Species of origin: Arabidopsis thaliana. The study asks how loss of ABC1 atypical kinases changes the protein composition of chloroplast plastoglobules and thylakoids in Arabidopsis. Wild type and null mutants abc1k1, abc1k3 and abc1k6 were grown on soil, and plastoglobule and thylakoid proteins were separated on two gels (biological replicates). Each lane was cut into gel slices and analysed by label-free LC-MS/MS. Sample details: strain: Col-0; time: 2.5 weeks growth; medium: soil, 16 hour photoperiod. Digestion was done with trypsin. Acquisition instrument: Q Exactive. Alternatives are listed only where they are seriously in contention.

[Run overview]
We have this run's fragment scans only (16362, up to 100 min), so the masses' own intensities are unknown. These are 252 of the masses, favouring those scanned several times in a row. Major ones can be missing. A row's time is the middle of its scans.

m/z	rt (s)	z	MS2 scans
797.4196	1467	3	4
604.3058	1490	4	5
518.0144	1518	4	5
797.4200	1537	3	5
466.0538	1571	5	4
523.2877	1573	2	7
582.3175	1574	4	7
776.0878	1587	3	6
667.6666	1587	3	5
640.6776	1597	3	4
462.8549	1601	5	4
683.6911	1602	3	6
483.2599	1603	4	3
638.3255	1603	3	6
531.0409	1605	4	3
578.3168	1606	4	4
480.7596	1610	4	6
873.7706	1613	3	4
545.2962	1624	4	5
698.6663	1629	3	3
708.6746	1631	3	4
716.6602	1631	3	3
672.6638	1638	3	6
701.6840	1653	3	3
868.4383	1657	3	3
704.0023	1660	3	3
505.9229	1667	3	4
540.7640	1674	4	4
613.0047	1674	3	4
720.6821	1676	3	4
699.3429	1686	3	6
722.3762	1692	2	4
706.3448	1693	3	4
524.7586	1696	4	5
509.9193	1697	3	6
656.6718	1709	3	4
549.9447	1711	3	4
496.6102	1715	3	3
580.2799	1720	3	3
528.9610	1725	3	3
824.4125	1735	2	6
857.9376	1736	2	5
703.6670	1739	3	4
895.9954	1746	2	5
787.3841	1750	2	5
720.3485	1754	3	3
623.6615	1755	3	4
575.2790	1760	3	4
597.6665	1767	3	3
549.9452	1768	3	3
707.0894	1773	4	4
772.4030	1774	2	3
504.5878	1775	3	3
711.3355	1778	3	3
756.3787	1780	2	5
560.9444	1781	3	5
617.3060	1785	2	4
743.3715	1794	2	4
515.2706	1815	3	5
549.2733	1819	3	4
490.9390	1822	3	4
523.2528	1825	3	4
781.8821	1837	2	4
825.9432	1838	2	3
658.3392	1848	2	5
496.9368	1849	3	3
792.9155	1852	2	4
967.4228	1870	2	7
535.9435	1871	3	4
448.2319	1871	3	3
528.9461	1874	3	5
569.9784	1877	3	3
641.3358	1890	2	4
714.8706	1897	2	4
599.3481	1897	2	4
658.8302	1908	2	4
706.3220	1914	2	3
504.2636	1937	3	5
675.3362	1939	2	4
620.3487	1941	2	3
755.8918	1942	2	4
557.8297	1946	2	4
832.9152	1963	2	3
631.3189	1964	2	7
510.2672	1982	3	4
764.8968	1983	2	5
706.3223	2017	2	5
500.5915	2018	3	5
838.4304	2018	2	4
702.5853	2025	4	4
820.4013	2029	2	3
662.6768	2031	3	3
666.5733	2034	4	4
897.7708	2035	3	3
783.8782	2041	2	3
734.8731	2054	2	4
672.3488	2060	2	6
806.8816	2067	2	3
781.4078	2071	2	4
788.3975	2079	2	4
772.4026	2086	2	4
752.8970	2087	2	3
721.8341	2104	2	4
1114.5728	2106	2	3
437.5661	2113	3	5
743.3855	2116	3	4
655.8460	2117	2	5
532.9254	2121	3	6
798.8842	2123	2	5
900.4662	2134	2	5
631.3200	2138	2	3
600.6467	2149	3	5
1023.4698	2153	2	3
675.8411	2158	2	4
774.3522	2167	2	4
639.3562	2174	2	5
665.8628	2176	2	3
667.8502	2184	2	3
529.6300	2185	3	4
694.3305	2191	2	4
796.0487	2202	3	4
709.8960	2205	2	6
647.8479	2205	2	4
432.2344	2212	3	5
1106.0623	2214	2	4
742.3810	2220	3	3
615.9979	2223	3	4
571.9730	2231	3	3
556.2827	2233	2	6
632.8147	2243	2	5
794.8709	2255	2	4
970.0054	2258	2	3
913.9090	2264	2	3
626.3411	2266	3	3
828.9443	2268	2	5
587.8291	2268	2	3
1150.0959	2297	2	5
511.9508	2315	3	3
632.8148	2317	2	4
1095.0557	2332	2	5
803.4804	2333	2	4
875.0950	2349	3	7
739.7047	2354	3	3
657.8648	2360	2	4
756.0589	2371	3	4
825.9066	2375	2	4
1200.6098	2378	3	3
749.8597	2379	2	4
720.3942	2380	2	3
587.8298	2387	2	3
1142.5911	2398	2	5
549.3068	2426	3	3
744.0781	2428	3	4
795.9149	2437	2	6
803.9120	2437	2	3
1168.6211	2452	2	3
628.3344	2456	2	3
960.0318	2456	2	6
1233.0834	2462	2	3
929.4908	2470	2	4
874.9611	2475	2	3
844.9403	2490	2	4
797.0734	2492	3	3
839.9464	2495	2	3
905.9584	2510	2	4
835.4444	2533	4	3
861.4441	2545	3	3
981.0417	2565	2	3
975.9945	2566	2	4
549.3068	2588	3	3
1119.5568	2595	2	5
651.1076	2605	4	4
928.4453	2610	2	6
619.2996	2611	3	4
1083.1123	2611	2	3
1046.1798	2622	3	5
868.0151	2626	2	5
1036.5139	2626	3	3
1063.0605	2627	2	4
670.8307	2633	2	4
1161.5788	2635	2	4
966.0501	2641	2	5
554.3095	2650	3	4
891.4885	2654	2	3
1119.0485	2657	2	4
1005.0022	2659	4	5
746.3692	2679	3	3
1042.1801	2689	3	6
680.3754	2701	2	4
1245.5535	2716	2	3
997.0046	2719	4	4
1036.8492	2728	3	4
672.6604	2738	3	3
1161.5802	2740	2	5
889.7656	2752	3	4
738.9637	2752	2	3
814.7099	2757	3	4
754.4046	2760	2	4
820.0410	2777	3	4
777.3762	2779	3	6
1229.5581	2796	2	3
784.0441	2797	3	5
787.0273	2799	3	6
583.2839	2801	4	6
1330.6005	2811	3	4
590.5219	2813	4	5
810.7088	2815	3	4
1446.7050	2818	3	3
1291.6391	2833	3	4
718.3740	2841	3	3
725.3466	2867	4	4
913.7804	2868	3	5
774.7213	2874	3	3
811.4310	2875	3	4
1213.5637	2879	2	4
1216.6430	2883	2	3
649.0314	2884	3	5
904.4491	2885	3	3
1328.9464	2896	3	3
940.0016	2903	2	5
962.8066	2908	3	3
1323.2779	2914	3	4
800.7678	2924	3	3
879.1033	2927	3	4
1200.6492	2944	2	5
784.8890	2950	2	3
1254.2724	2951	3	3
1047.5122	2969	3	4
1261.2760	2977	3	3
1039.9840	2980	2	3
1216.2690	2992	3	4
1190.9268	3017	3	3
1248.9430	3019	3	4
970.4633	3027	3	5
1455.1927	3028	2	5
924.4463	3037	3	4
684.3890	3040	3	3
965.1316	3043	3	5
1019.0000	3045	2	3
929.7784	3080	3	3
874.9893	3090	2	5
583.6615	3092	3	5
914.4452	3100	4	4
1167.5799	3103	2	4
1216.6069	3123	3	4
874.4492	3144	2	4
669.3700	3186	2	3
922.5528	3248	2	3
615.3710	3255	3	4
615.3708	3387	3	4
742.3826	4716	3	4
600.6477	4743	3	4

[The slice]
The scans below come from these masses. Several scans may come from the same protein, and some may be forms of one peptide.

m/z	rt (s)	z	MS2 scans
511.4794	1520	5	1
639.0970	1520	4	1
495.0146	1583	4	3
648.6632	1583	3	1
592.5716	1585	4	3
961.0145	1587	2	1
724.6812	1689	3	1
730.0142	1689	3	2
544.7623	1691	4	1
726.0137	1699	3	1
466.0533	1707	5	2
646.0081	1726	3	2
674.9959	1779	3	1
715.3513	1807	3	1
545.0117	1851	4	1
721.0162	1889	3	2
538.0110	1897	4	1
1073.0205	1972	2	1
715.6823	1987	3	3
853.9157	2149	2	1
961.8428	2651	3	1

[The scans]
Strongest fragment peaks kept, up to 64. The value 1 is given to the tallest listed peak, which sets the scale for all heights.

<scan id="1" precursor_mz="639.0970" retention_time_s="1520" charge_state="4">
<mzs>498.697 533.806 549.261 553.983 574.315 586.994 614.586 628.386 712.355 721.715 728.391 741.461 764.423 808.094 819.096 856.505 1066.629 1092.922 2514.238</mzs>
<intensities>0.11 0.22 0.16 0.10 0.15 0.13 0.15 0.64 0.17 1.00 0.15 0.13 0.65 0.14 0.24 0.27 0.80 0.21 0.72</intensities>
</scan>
Best hit: VYKGPDHPHEAQKPLDLPIRDK
Estimated probability: 90%
Runners-up: nothing close
Protein: Large ribosomal subunit protein uL13c (RPL13, Q9SYL9)
Fragment matches: y19(3+) at 721.715 | y9 at 1066.629 | y20(3+) at 764.423 | y5 at 628.386 | y7 at 856.505 | y9(2+) at 533.806 | y6 at 741.461 | y14(3+) at 553.983

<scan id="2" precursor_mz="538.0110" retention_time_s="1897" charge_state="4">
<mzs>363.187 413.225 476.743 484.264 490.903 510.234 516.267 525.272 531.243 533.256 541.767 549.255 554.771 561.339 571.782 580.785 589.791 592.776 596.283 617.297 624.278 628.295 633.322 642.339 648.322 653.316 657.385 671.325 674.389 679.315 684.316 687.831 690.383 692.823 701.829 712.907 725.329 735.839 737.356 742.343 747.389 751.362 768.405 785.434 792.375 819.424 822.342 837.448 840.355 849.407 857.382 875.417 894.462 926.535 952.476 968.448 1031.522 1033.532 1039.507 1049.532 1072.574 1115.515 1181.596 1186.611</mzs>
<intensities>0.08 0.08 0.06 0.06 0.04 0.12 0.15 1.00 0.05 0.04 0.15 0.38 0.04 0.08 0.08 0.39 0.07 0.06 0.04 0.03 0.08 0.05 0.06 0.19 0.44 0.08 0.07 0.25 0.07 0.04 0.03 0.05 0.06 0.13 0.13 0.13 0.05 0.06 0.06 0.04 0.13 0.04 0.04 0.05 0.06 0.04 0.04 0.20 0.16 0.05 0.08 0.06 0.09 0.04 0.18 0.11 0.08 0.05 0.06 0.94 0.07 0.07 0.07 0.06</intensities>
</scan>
Best hit: ASDHVNTDKPW(kyn)FVVDATDK
Estimated probability: 90%
Runners-up: nothing close
Protein: Large ribosomal subunit protein uL13c (RPL13, Q9SYL9)
Fragment matches: y6 at 648.322 | y5 at 549.255 | b8 at 840.355 | b12(2+) at 701.829 | y7 at 747.389 | b12-H2O(2+) at 692.823 | b5 at 510.234 | b9 at 968.448 | y8 at 894.462 | b6 at 624.278 | y3 at 363.187 | y10 at 1181.596 | y18(2+) at 1039.507 | b14-NH3(2+) at 792.375 | b15-H2O(2+) at 849.407 | b11(2+) at 628.295 | y5-H2O at 531.243 | b7 at 725.329 | b8-H2O at 822.342 | b13(2+) at 751.362 | b10(2+) at 533.256 | b16(3+) at 596.283

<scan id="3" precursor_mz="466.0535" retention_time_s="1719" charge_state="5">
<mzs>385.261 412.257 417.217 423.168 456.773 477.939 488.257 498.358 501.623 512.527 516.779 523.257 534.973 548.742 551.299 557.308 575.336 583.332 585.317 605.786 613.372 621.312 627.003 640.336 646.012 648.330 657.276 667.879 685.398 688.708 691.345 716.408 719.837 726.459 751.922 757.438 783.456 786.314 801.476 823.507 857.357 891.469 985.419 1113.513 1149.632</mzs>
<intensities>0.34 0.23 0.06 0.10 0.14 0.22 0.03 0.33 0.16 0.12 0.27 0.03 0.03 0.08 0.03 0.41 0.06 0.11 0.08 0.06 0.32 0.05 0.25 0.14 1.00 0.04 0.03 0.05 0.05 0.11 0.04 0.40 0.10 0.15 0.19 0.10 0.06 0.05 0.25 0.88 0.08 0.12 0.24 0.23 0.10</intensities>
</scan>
Best hit: VYKGPDH(ox)PHEAQKPLDLPIR
Estimated probability: 20%
Runners-up: VYKGP(ox)DHPHEAQKPLDLPIR [10%]
Protein: Large ribosomal subunit protein uL13c (RPL13, Q9SYL9), if the peptide is right
Fragment matches for the first candidate: y17(3+) at 646.012 | y7 at 823.507 | y3 at 385.261 | y5 at 613.372 | y16(3+) at 627.003 | y7(2+) at 412.257 | y6 at 726.459 | y15(2+) at 891.469 | y18(3+) at 688.708 | y13(2+) at 757.438 | int(GPDH(ox)) at 423.168

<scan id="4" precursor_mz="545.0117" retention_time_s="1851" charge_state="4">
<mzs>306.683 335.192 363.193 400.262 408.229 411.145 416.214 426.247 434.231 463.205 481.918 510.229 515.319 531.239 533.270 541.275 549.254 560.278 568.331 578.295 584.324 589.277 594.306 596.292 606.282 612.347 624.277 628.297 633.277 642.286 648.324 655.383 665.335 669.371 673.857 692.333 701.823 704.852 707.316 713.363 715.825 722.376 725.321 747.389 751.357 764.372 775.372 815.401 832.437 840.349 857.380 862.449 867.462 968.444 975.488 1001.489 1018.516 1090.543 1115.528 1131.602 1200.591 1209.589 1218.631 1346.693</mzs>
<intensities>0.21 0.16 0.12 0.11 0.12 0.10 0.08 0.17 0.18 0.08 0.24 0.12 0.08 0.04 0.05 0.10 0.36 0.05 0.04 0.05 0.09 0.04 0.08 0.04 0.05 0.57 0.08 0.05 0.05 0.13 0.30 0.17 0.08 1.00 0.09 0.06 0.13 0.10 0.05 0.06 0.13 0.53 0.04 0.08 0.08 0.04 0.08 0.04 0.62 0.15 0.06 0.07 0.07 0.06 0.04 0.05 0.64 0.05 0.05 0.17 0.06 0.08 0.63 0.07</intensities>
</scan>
Against scan 2, this peptide measures about 28.00 Da heavier. Shared peaks include that scan's b6, b7, b8, b9, y3, y5, y6 and y7. Moved by the same mass, divided by the ion's charge: scan 2's b11(2+) to 642.286, b12(2+) to 715.825, y10 to 1209.589.
Best hit: ASDHVNTDKPW(diox)FVVDATDK
Estimated probability: 85%
Runners-up: nothing close
Protein: Large ribosomal subunit protein uL13c (RPL13, Q9SYL9)
Fragment matches: y5 at 549.254 | y6 at 648.324 | y4 at 434.231 | b8 at 840.349 | b11(2+) at 642.286 | b12(2+) at 715.825 | y3 at 363.193 | b5 at 510.229 | y10 at 1209.589 | y4-H2O at 416.214 | y7 at 747.389 | b6 at 624.277 | b9 at 968.444 | b7-H2O at 707.316 | b11-H2O(2+) at 633.277 | y5-H2O at 531.239 | b7 at 725.321 | y10-H2O(2+) at 596.292

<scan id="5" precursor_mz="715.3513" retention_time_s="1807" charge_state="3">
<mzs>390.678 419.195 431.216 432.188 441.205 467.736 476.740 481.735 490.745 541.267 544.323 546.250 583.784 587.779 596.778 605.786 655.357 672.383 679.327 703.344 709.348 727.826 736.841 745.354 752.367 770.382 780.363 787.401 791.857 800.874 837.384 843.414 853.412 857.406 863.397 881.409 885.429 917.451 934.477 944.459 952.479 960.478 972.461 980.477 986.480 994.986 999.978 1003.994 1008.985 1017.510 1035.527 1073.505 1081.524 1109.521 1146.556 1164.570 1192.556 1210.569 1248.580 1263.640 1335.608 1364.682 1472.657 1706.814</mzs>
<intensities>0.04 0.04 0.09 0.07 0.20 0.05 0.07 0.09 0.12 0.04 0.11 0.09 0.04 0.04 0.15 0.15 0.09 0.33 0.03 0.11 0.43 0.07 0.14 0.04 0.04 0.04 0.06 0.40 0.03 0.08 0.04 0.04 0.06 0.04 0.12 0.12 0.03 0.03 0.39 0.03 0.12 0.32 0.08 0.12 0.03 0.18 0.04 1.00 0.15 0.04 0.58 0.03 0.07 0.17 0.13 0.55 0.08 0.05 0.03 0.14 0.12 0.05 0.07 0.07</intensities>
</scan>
Best hit: HSGRPGGMTVETFDQLQQR
Estimated probability: 99%
Runners-up: nothing close
Protein: Large ribosomal subunit protein uL13c (RPL13, Q9SYL9)
Fragment matches: y18(2+) at 1003.994 | y8 at 1035.527 | y9 at 1164.570 | p-H2O(3+) at 709.348 | y6 at 787.401 | y7 at 934.477 | y5 at 672.383 | y17(2+) at 960.478 | b9(2+) at 441.205 | y18-H2O(2+) at 994.986 | b11 at 1109.521 | b12-H2O(2+) at 596.778 | b12(2+) at 605.786 | y10 at 1263.640 | b14(2+) at 736.841 | y9-H2O at 1146.556 | b9 at 881.409 | b10(2+) at 490.745 | a10 at 952.479 | b9-H2O at 863.397 | b10 at 980.477 | y4 at 544.323 | b10-H2O(2+) at 481.735 | int(TVET) at 431.216 | b11-H2O(2+) at 546.250 | y5-NH3 at 655.357 | b15(2+) at 800.874 | b12-H2O at 1192.556 | y15 at 1706.814 | a11 at 1081.524 | b14-H2O(2+) at 727.826 | b14 at 1472.657 | b8 at 780.363 | a9 at 853.412 | y11 at 1364.682 | y7(2+) at 467.736 | b12 at 1210.569 | a8 at 752.367 | y8-H2O at 1017.510 | y6-NH3 at 770.382 | b16(2+) at 857.406 | b8(2+) at 390.678 | b13(2+) at 679.327 | b15-H2O(2+) at 791.857 | y7-NH3 at 917.451

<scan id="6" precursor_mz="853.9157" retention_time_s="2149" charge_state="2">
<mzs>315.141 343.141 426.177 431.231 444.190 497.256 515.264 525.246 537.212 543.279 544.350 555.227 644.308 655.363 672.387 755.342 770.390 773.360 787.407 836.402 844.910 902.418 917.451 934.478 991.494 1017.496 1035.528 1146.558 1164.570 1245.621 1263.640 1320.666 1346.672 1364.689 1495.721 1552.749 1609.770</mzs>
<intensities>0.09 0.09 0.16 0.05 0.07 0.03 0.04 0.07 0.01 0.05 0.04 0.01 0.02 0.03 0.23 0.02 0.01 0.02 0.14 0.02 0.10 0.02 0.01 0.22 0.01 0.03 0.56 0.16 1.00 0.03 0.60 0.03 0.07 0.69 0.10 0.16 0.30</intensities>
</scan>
Compared with scan 5, this peptide measures about 437.22 Da lighter. Shared peaks include that scan's y5, y6, y7, y8, y9, y10 and y11. Moved by the same mass: that scan's b8 to 343.141 (b4 here), b9 to 444.190 (b5 here), b12 to 773.360 (b8 here).
Best hit: PGGMTVETFDQLQQR
Estimated probability: 99%
Runners-up: nothing close
Protein: Large ribosomal subunit protein uL13c (RPL13, Q9SYL9)
Fragment matches: y9 at 1164.570 | y11 at 1364.689 | y10 at 1263.640 | y8 at 1035.528 | y14 at 1609.770 | y5 at 672.387 | y7 at 934.478 | y9-H2O at 1146.558 | y13 at 1552.749 | b5-H2O at 426.177 | y6 at 787.407 | p-H2O(2+) at 844.910 | y12 at 1495.721 | b4 at 343.141 | b6-H2O at 525.246 | b5 at 444.190 | y11-H2O at 1346.672 | y3 at 431.231 | y10-H2O at 1245.621 | y5-NH3 at 655.363 | b8 at 773.360 | b8-H2O at 755.342 | b9-H2O at 902.418 | y6-NH3 at 770.390 | y7-NH3 at 917.451

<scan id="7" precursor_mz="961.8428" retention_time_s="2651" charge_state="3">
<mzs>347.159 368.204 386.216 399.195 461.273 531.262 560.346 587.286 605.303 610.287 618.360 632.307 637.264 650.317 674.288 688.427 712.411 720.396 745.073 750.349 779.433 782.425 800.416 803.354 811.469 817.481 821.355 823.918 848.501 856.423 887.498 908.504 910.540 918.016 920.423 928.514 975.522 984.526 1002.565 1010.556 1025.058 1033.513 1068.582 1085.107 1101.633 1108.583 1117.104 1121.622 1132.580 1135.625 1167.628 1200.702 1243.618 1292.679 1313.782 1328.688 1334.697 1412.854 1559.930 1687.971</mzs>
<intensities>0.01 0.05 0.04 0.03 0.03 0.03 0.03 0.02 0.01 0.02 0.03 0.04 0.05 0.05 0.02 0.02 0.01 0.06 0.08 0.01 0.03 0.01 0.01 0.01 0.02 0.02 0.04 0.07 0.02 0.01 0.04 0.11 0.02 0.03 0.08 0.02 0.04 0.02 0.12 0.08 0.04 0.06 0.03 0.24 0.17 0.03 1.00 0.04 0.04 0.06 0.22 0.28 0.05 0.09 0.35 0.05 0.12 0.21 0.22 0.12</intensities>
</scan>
Best hit: NLASYTPSVDM(ox)GAFVIVVNAEKVAVSGK via the M+1 peak
Estimated probability: 99%
Runners-up: nothing close
Protein: Large ribosomal subunit protein uL13c (RPL13, Q9SYL9)
Fragment matches: y22(2+) at 1117.104 | y13 at 1313.782 | y12 at 1200.702 | y22-CH4SO(2+) at 1085.107 | y23(2+) at 1167.628 | y15 at 1559.930 | y14 at 1412.854 | y11 at 1101.633 | y17 at 1687.971 | y10 at 1002.565 | y25(2+) at 1292.679 | y23-CH4SO(2+) at 1135.625 | b6 at 650.317 | b6-H2O at 632.307 | y19(2+) at 975.522 | y20(2+) at 1025.058 | y21(2+) at 1068.582 | y5 at 461.273 | y22-NH3(2+) at 1108.583 | y18(2+) at 918.016 | y6 at 560.346 | b5-H2O at 531.262 | y8 at 817.481 | y7 at 688.427

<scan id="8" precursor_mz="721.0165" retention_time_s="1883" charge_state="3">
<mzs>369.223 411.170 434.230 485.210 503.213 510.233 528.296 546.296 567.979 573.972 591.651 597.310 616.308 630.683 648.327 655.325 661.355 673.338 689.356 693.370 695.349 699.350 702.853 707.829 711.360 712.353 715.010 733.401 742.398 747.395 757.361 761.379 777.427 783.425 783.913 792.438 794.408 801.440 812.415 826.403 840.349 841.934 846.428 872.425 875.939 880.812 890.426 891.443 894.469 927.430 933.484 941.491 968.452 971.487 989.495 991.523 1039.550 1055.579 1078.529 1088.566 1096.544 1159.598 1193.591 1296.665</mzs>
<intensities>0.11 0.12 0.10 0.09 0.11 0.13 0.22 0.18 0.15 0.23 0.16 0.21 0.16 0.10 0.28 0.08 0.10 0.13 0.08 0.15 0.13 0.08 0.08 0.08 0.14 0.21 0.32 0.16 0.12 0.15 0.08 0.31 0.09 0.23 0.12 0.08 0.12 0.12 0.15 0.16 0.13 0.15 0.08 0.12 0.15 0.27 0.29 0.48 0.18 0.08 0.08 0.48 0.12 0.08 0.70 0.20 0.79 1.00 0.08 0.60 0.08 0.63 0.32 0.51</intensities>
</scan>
Relative to scan 2, this peptide measures about 12.01 Da heavier. The peaks in common include that scan's b5, b8, b9, y6, y7 and y8. Shifted by that mass, divided by the ion's charge: that scan's b12(2+) to 707.829, b13(2+) to 757.361, y10 to 1193.591.
Best hit: ASDHVNTDKPW(ox)FVVDATDK
Estimated probability: 75%
Runners-up: nothing close
Protein: Large ribosomal subunit protein uL13c (RPL13, Q9SYL9), if the peptide is right
Fragment matches: p-H2O(3+) at 715.010 | y10 at 1193.591 | y6 at 648.327 | y10(2+) at 597.310 | y8 at 894.469 | y14(2+) at 826.403 | y15(2+) at 875.939 | y7 at 747.395 | b5 at 510.233 | b8 at 840.349 | b9 at 968.452 | b4 at 411.170 | y4 at 434.230 | y11(2+) at 661.355 | b12(2+) at 707.829 | b13(2+) at 757.361 | y9-H2O at 1078.529 | y9 at 1096.544

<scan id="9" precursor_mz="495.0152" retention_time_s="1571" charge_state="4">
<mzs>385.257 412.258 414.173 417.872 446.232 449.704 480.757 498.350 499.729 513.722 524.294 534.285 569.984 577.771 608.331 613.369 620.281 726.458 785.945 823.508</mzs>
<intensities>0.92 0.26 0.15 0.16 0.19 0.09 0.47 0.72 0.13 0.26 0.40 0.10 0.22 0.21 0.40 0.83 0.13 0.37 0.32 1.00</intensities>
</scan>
Best hit: GPDHPH(cam)EAQKPLDLPIR
Estimated probability: 45%
Runners-up: GPDH(cam)PHEAQKPLDLPIR [15%]; GPDHPHE(cam)AQKPLDLPIR [5%]
Protein: Large ribosomal subunit protein uL13c (RPL13, Q9SYL9), if the peptide is right
Fragment matches for the first candidate: y7 at 823.508 | y3 at 385.257 | y5 at 613.369 | y16(4+) at 480.757 | y15(3+) at 608.331 | y13(3+) at 524.294 | y6 at 726.458 | y13(2+) at 785.945 | y7(2+) at 412.258 | b9(2+) at 513.722 | y14(3+) at 569.984 | b10(2+) at 577.771 | b11(3+) at 417.872 | b7(2+) at 414.173 | int(PH(cam)EAQ) at 620.281

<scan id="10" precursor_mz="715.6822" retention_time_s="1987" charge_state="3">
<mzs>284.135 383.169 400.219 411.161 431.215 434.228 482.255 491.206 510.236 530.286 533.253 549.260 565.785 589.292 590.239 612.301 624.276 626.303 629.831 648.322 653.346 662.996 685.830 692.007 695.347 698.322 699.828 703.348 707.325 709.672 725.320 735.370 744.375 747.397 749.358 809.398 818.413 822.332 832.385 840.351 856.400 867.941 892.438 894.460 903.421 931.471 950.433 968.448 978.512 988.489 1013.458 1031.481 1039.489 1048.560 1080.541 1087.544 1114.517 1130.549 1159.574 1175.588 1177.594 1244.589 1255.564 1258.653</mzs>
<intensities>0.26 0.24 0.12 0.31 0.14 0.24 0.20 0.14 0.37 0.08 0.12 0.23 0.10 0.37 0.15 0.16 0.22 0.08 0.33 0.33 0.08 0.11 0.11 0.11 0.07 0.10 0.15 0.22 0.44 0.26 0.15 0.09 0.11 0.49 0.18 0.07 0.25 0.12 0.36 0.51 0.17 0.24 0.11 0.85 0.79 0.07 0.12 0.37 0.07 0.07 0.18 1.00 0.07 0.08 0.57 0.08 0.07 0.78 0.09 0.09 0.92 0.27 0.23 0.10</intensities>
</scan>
Compared with scan 2, the neutral mass is about 3.99 Da lighter. Shared peaks include scan 2's b7, b8, b9, b10(2+), y5, y6, y7 and y8. Moved by the same mass, divided by the ion's charge: that scan's b11(2+) to 626.303, b12(2+) to 699.828, b13(2+) to 749.358, y10 to 1177.594.
Best hit: ASDHVNTDKPWFVVDATDK
Estimated probability: 99%
Runners-up: nothing close
Protein: Large ribosomal subunit protein uL13c (RPL13, Q9SYL9)
Fragment matches: y10 at 1177.594 | y8 at 894.460 | y9 at 1080.541 | b8 at 840.351 | y7 at 747.397 | b5 at 510.236 | b9 at 968.448 | y10(2+) at 589.292 | y6 at 648.322 | b4 at 411.161 | p-H2O(3+) at 709.672 | y14(2+) at 818.413 | a4 at 383.169 | y15(2+) at 867.941 | y4 at 434.228 | y5 at 549.260 | b6 at 624.276 | b13(2+) at 749.358 | b15(2+) at 856.400 | b12(2+) at 699.828 | b7 at 725.320 | b9-H2O at 950.433 | b8-H2O at 822.332 | b10(2+) at 533.253 | int(PWFVVD) at 744.375 | y18(3+) at 692.007 | y17(3+) at 662.996 | y10-H2O at 1159.574 | y11(2+) at 653.346 | b11(2+) at 626.303 | y14-H2O(2+) at 809.398

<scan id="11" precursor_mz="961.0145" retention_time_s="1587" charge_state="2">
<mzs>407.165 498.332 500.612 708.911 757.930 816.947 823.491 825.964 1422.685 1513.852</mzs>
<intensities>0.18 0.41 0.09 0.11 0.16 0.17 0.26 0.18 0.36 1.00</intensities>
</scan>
Best hit: GPDHPHEAQKPLDLPIR via the M+1 peak
Estimated probability: 90%
Runners-up: nothing close
Protein: Large ribosomal subunit protein uL13c (RPL13, Q9SYL9)
Fragment matches: y13 at 1513.852 | y4 at 498.332 | b13 at 1422.685 | y7 at 823.491 | y14(2+) at 825.964 | b4 at 407.165 | y14-H2O(2+) at 816.947 | y12(2+) at 708.911

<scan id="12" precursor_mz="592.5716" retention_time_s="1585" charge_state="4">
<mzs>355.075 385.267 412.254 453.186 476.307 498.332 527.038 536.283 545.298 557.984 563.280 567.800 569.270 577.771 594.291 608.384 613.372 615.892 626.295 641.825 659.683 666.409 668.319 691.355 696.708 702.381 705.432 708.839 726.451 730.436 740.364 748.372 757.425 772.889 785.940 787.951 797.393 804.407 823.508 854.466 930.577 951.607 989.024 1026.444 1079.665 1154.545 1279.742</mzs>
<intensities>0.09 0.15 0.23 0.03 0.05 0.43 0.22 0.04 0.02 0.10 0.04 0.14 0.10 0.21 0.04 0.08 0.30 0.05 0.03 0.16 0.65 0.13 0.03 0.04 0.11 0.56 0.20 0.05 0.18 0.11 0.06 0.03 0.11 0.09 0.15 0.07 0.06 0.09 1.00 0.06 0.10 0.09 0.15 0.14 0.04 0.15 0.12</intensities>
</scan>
Best hit: VYKGPDHPH(cam)EAQKPLDLPIR
Estimated probability: 65%
Runners-up: VYKGPDH(cam)PHEAQKPLDLPIR [5%]
Protein: Large ribosomal subunit protein uL13c (RPL13, Q9SYL9), if the peptide is right
Fragment matches for the first candidate: y7 at 823.508 | y17(3+) at 659.683 | y18(3+) at 702.381 | y4 at 498.332 | y5 at 613.372 | y7(2+) at 412.254 | y18(4+) at 527.038 | y6 at 726.451 | y17(2+) at 989.024 | y13(2+) at 785.940 | y19(4+) at 567.800 | y11 at 1279.742 | y8 at 951.607 | b13(2+) at 772.889 | y14(2+) at 854.466 | b7 at 797.393 | y8(2+) at 476.307 | b12(2+) at 708.839 | y9 at 1079.665 | int(PH(cam)EAQK) at 748.372 | b5 at 545.298

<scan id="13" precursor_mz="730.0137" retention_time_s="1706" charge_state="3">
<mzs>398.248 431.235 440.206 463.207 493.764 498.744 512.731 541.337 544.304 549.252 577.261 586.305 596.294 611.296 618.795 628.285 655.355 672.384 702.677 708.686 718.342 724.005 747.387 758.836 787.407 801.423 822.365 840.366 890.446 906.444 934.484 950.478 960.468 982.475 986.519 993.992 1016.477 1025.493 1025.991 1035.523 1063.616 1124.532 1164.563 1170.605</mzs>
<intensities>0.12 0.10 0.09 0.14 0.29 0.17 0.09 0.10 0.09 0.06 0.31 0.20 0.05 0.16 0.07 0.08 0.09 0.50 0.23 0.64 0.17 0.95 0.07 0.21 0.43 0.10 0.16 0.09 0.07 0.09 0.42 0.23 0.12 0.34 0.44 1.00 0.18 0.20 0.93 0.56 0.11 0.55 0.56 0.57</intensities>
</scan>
Best hit: HSGRPGGM(ox)T(fo)VETFDQLQQR
Estimated probability: 45%
Runners-up: HSGRP(ox)GGMT(fo)VETFDQLQQR [30%]; HS(fo)GRPGGM(ox)TVETFDQLQQR [5%]
Protein: Large ribosomal subunit protein uL13c (RPL13, Q9SYL9)
Fragment matches for the first candidate: y18-CH4SO(2+) at 993.992 | p-H2O(3+) at 724.005 | y18(2+) at 1025.991 | p-CH4SO(3+) at 708.686 | y9 at 1164.563 | y8 at 1035.523 | y5 at 672.384 | y6 at 787.407 | y7 at 934.484 | y17(2+) at 982.475 | b11(2+) at 577.261 | y17-CH4SO(2+) at 950.478 | b14(2+) at 758.836 | b9(2+) at 463.207 | b10-CH4SO at 960.468 | y3 at 431.235 | b10(2+) at 512.731 | y5-NH3 at 655.355

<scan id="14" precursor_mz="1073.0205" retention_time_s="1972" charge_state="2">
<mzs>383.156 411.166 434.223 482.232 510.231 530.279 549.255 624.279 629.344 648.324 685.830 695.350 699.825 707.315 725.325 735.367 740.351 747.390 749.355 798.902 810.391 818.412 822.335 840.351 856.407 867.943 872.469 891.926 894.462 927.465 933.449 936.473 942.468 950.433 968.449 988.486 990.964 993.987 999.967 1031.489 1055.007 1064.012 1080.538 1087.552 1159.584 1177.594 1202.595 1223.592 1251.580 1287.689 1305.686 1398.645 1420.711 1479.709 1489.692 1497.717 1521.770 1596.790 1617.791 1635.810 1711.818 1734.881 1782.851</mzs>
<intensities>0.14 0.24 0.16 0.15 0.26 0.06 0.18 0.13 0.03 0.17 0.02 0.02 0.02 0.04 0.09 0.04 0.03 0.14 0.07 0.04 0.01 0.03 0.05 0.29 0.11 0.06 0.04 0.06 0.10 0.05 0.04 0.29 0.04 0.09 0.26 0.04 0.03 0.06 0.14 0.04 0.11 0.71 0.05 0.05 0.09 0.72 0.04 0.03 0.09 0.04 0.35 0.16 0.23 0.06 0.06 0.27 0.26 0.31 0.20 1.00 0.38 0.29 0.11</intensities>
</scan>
Same neutral mass as scan 10, in a different charge state and at about the same time. Recurring here: scan 10's y5, y6, y7, y8, y9, y10, y14(2+) and y15(2+).
Best hit: ASDHVNTDKPWFVVDATDK
Estimated probability: 99%
Runners-up: nothing close
Protein: Large ribosomal subunit protein uL13c (RPL13, Q9SYL9)
Fragment matches: y14 at 1635.810 | y10 at 1177.594 | p-H2O(2+) at 1064.012 | b15 at 1711.818 | y11 at 1305.686 | b14 at 1596.790 | y15 at 1734.881 | b8 at 840.351 | y16(2+) at 936.473 | b13 at 1497.717 | y13 at 1521.770 | b9 at 968.449 | b5 at 510.231 | b4 at 411.166 | y12 at 1420.711 | y14-H2O at 1617.791 | y5 at 549.255 | y6 at 648.324 | y4 at 434.223 | b12 at 1398.645 | b18(2+) at 999.967 | y7 at 747.390 | b6 at 624.279 | b16 at 1782.851 | b15(2+) at 856.407 | y8 at 894.462 | b9-H2O at 950.433 | b7 at 725.325 | b11 at 1251.580 | y10-H2O at 1159.584 | b13(2+) at 749.355 | b16(2+) at 891.926 | b13-H2O at 1479.709 | y15(2+) at 867.943 | y17(2+) at 993.987 | int(PWFV) at 530.279 | y9 at 1080.538 | y16-H2O(2+) at 927.465 | b8-H2O at 822.335 | b7-H2O at 707.315 | y11-H2O at 1287.689 | b14(2+) at 798.902 | b17-H2O(2+) at 933.449 | b17(2+) at 942.468 | a11 at 1223.592 | int(PWFVV) at 629.344 | b18-H2O(2+) at 990.964 | y14(2+) at 818.412 | b13-H2O(2+) at 740.351 | b12(2+) at 699.825

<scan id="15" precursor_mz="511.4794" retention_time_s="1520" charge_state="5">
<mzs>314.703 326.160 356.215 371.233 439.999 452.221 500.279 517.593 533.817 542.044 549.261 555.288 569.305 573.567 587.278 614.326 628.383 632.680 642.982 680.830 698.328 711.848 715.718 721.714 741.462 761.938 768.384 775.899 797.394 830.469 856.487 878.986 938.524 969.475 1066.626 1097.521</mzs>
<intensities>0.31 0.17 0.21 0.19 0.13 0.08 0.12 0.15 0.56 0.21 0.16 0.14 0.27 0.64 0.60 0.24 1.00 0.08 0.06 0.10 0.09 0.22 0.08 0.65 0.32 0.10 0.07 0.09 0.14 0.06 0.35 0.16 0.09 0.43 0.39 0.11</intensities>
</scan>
The same neutral mass as scan 1, at another charge and at about the same time. The peaks in common include that scan's y5, y6, y7, y9, y9(2+) and y19(3+).
Best hit: VYKGPDHPHEAQKPLDLPIRDK
Estimated probability: 90%
Runners-up: nothing close
Protein: Large ribosomal subunit protein uL13c (RPL13, Q9SYL9)
Fragment matches: y5 at 628.383 | y19(3+) at 721.714 | y9(2+) at 533.817 | y9 at 1066.626 | y7 at 856.487 | y6 at 741.462 | y9(3+) at 356.215 | y6(2+) at 371.233 | y15(2+) at 878.986 | b7 at 797.394 | y13(2+) at 761.938 | y16-H2O(2+) at 938.524 | y14(2+) at 830.469

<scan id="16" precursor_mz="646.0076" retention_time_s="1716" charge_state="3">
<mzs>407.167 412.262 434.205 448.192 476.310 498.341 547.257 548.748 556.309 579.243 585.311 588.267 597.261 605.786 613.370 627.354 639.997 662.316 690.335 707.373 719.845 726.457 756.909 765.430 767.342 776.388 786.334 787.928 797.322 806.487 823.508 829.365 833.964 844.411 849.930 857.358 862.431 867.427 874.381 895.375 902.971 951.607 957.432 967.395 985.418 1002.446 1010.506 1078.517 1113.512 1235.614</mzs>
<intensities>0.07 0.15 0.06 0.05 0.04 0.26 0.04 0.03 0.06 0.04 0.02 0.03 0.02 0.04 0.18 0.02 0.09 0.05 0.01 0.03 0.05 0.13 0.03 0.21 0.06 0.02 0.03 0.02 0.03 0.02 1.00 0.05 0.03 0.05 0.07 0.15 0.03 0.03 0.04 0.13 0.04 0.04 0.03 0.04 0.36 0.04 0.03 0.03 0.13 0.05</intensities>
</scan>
Best hit: GPDHPH(ox)EAQKPLDLPIR
Estimated probability: 45%
Runners-up: GPDHP(ox)HEAQKPLDLPIR [30%]
Protein: Large ribosomal subunit protein uL13c (RPL13, Q9SYL9), if the peptide is right
Fragment matches for the first candidate: y7 at 823.508 | b9 at 985.418 | y4 at 498.341 | y13(2+) at 765.430 | y5 at 613.370 | y7(2+) at 412.262 | b8 at 857.358 | y6 at 726.457 | b10 at 1113.512 | p-H2O(3+) at 639.997 | b4 at 407.167 | y14(3+) at 556.309 | b13(2+) at 719.845 | a8 at 829.365 | b9-H2O at 967.395 | y8 at 951.607 | b11(2+) at 605.786 | y8(2+) at 476.310 | y13-NH3(2+) at 756.909 | b10-NH3(2+) at 548.748 | y14(2+) at 833.964 | b14(2+) at 776.388 | y7-NH3 at 806.487

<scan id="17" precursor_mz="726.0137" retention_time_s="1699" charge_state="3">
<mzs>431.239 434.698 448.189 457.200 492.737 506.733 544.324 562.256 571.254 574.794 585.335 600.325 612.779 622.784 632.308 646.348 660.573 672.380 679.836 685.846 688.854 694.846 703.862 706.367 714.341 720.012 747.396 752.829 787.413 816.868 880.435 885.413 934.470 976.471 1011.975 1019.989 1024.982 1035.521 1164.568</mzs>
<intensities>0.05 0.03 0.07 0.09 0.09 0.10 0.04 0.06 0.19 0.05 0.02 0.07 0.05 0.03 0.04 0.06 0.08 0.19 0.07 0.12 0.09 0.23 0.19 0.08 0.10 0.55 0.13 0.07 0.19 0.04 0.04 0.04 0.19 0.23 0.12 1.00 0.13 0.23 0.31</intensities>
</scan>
Relative to scan 5, this peptide measures about 31.99 Da heavier. Shared peaks include that scan's y4, y5, y6, y7, y8 and y9. Shifted by that mass, divided by the ion's charge: that scan's b9(2+) to 457.200, b10(2+) to 506.733, b14(2+) to 752.829, b15(2+) to 816.868, y17(2+) to 976.471.
Best hit: HSGRPGGM(diox)TVETFDQLQQR
Estimated probability: 85%
Runners-up: nothing close
Protein: Large ribosomal subunit protein uL13c (RPL13, Q9SYL9)
Fragment matches: y18(2+) at 1019.989 | p-H2O(3+) at 720.012 | y9 at 1164.568 | y8 at 1035.521 | y17(2+) at 976.471 | y6 at 787.413 | b11(2+) at 571.254 | y5 at 672.380 | y7 at 934.470 | b10(2+) at 506.733 | b9(2+) at 457.200 | b9-H2O(2+) at 448.189 | b14(2+) at 752.829 | b11-H2O(2+) at 562.256 | b12-H2O(2+) at 612.779 | y3 at 431.239 | y4 at 544.324 | y10(2+) at 632.308 | b15(2+) at 816.868

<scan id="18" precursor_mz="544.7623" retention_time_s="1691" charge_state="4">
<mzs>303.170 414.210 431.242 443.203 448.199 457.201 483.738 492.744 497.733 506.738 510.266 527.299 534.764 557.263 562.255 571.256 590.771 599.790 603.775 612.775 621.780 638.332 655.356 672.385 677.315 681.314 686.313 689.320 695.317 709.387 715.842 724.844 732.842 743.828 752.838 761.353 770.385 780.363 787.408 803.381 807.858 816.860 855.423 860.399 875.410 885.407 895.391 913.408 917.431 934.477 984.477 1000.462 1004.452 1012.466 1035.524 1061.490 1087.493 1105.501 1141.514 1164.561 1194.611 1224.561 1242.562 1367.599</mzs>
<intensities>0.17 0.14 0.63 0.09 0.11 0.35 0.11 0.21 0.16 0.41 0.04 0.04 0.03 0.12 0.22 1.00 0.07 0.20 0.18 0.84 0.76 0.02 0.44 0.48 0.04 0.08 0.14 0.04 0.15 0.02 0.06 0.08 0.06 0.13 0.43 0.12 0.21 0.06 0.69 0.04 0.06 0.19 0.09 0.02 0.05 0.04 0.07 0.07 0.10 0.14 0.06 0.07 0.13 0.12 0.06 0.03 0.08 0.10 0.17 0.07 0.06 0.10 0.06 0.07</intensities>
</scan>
Same neutral mass and time as scan 17, whose b14(2+), b15(2+), y3, y5, y6, y7, y8 and y9 are here too. So it is probably the same peptide, although on its own this scan gives no match.
Best hit: unknown

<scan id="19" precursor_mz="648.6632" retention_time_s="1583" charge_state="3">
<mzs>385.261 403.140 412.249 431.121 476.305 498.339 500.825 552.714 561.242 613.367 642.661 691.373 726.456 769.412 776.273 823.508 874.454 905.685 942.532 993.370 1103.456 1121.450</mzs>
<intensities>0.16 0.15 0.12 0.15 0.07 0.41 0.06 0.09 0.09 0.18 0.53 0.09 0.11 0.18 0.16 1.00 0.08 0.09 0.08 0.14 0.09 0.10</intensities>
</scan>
Best hit: GPDHPHEAQKPLDLPIR with an aluminium ion in place of three protons (+23.958 Da); the site is not settled
Estimated probability: 40%
Runners-up: nothing close
Protein: Large ribosomal subunit protein uL13c (RPL13, Q9SYL9), if the peptide is right
Fragment matches: y7 at 823.508 | p-H2O(3+) at 642.661 | y4 at 498.339 | y13(2+) at 769.412 | y5 at 613.367 | b7-H2O at 776.273 | y3 at 385.261 | b9 at 993.370 | y7(2+) at 412.249 | y6 at 726.456 | b10 at 1121.450 | b10-H2O at 1103.456 | b10(2+) at 561.242 | y8(2+) at 476.305

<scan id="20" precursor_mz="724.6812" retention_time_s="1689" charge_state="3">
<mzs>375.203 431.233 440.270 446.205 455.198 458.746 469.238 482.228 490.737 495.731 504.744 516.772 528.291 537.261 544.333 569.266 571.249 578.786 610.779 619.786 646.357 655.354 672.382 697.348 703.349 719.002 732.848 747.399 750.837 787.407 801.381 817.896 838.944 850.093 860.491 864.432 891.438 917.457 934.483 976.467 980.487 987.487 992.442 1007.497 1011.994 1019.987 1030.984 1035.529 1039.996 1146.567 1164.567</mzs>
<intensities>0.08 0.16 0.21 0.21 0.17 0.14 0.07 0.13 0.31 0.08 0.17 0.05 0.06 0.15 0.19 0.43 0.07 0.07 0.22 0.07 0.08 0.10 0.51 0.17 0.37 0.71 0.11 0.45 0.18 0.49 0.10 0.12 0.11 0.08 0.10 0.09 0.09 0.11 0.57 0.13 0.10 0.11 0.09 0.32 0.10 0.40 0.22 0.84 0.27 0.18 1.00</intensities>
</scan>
Best hit: HS(fo)GRPGGMTVETFDQLQQR
Estimated probability: 20%
Runners-up: HSGRPGGMT(fo)VETFDQLQQR [10%]
Protein: Large ribosomal subunit protein uL13c (RPL13, Q9SYL9), if the peptide is right
Fragment matches for the first candidate: y9 at 1164.567 | y8 at 1035.529 | p-NH3(3+) at 719.002 | y7 at 934.483 | y5 at 672.382 | y6 at 787.407 | b11(2+) at 569.266 | b12-H2O(2+) at 610.779 | b9-H2O(2+) at 446.205 | y4 at 544.333 | b14(2+) at 750.837 | y9-H2O at 1146.567 | b10(2+) at 504.744 | b9(2+) at 455.198 | y3 at 431.233 | y7-H2O(2+) at 458.746 | y7-NH3 at 917.457 | y5-NH3 at 655.354 | b10-H2O(2+) at 495.731 | b12(2+) at 619.786

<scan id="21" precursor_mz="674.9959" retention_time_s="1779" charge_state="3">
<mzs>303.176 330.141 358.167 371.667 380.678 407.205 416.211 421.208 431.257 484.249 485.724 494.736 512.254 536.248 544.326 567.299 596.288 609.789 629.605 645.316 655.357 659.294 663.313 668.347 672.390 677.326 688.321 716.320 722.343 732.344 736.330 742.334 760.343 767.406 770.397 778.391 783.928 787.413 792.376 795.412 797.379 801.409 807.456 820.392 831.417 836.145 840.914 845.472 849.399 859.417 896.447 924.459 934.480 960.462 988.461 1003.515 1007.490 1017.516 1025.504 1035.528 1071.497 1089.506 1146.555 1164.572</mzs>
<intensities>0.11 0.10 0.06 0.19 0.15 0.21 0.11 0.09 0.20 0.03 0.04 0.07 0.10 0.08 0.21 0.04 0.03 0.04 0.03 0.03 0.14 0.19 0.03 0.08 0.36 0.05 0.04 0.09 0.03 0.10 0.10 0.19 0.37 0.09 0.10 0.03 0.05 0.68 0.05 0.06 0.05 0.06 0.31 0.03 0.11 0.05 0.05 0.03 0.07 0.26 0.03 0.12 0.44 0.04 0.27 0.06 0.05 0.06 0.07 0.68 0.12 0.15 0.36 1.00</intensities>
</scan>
Against scan 5, this peptide measures about 121.07 Da lighter. The peaks in common include that scan's y4, y5, y6, y7, y8 and y9. Moved by the same mass, divided by the ion's charge: that scan's b8 to 659.294 (b7 here), b9 to 760.343 (b8 here), b9(2+) to 380.678 (b8(2+) here), b10 to 859.417 (b9 here), b11 to 988.461 (b10 here).
Best hit: SGRPGGM(ox)TVETFDQLQQR
Estimated probability: 50%
Runners-up: SGRP(ox)GGMTVETFDQLQQR [45%]
Protein: Large ribosomal subunit protein uL13c (RPL13, Q9SYL9)
Fragment matches for the first candidate: y9 at 1164.572 | y6 at 787.413 | y8 at 1035.528 | y7 at 934.480 | b8 at 760.343 | y9-H2O at 1146.555 | y5 at 672.390 | b10 at 988.461 | b9 at 859.417 | y4 at 544.326 | b8-H2O at 742.334 | b7 at 659.294 | b8-H2O(2+) at 371.667 | b8(2+) at 380.678 | b11 at 1089.506 | y5-NH3 at 655.357 | b10-CH4SO at 924.459 | b11-H2O at 1071.497 | y2 at 303.176 | a9 at 831.417 | y6-NH3 at 770.397 | b6 at 512.254 | b9-H2O(2+) at 421.208 | b11-H2O(2+) at 536.248 | b11-CH4SO at 1025.504 | b10(2+) at 494.736 | y8-H2O at 1017.516 | b9-CH4SO at 795.412 | a10 at 960.462 | b10-H2O(2+) at 485.724 | b12-H2O(2+) at 609.789

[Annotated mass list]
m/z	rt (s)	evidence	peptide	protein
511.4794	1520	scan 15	VYKGPDHPHEAQKPLDLPIRDK	RPL13
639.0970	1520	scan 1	VYKGPDHPHEAQKPLDLPIRDK	RPL13
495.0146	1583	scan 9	GPDHPH(cam)EAQKPLDLPIR (only a guess)	RPL13, if the peptide is right
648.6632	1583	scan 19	GPDHPHEAQKPLDLPIR and an aluminium ion in place of three protons (+23.958 Da), position not fixed by the fragments (only a guess)	RPL13, if the peptide is right
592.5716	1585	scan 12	VYKGPDHPH(cam)EAQKPLDLPIR (uncertain)	RPL13, if the peptide is right
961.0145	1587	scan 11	GPDHPHEAQKPLDLPIR via the M+1 peak	RPL13
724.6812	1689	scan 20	HS(fo)GRPGGMTVETFDQLQQR (only a guess)	RPL13, if the peptide is right
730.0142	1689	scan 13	HSGRPGGM(ox)T(fo)VETFDQLQQR (site uncertain)	RPL13
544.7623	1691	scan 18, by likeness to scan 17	HSGRPGGM(diox)TVETFDQLQQR	RPL13
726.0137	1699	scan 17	HSGRPGGM(diox)TVETFDQLQQR	RPL13
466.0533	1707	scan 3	VYKGPDH(ox)PHEAQKPLDLPIR (only a guess)	RPL13, if the peptide is right
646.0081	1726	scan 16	GPDHPH(ox)EAQKPLDLPIR (only a guess)	RPL13, if the peptide is right
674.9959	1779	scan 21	SGRPGGM(ox)TVETFDQLQQR (site uncertain)	RPL13
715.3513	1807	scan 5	HSGRPGGMTVETFDQLQQR	RPL13
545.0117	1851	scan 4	ASDHVNTDKPW(diox)FVVDATDK	RPL13
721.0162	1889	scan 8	ASDHVNTDKPW(ox)FVVDATDK (uncertain)	RPL13, if the peptide is right
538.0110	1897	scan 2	ASDHVNTDKPW(kyn)FVVDATDK	RPL13
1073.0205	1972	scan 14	ASDHVNTDKPWFVVDATDK	RPL13
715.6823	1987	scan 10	ASDHVNTDKPWFVVDATDK	RPL13
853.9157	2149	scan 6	PGGMTVETFDQLQQR	RPL13
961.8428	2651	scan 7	NLASYTPSVDM(ox)GAFVIVVNAEKVAVSGK via the M+1 peak	RPL13

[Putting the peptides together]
- Scans 1, 2, 4, 5, 6, 7, 10, 11, 13, 14, 15, 17 and 21: 7 peptides of Large ribosomal subunit protein uL13c (RPL13, Q9SYL9). These scans cover residues 95-113, 130-157, 167-185 and 214-235 of its 241 residues. Scans 3, 8, 9, 12, 16, 19 and 20 may belong here too.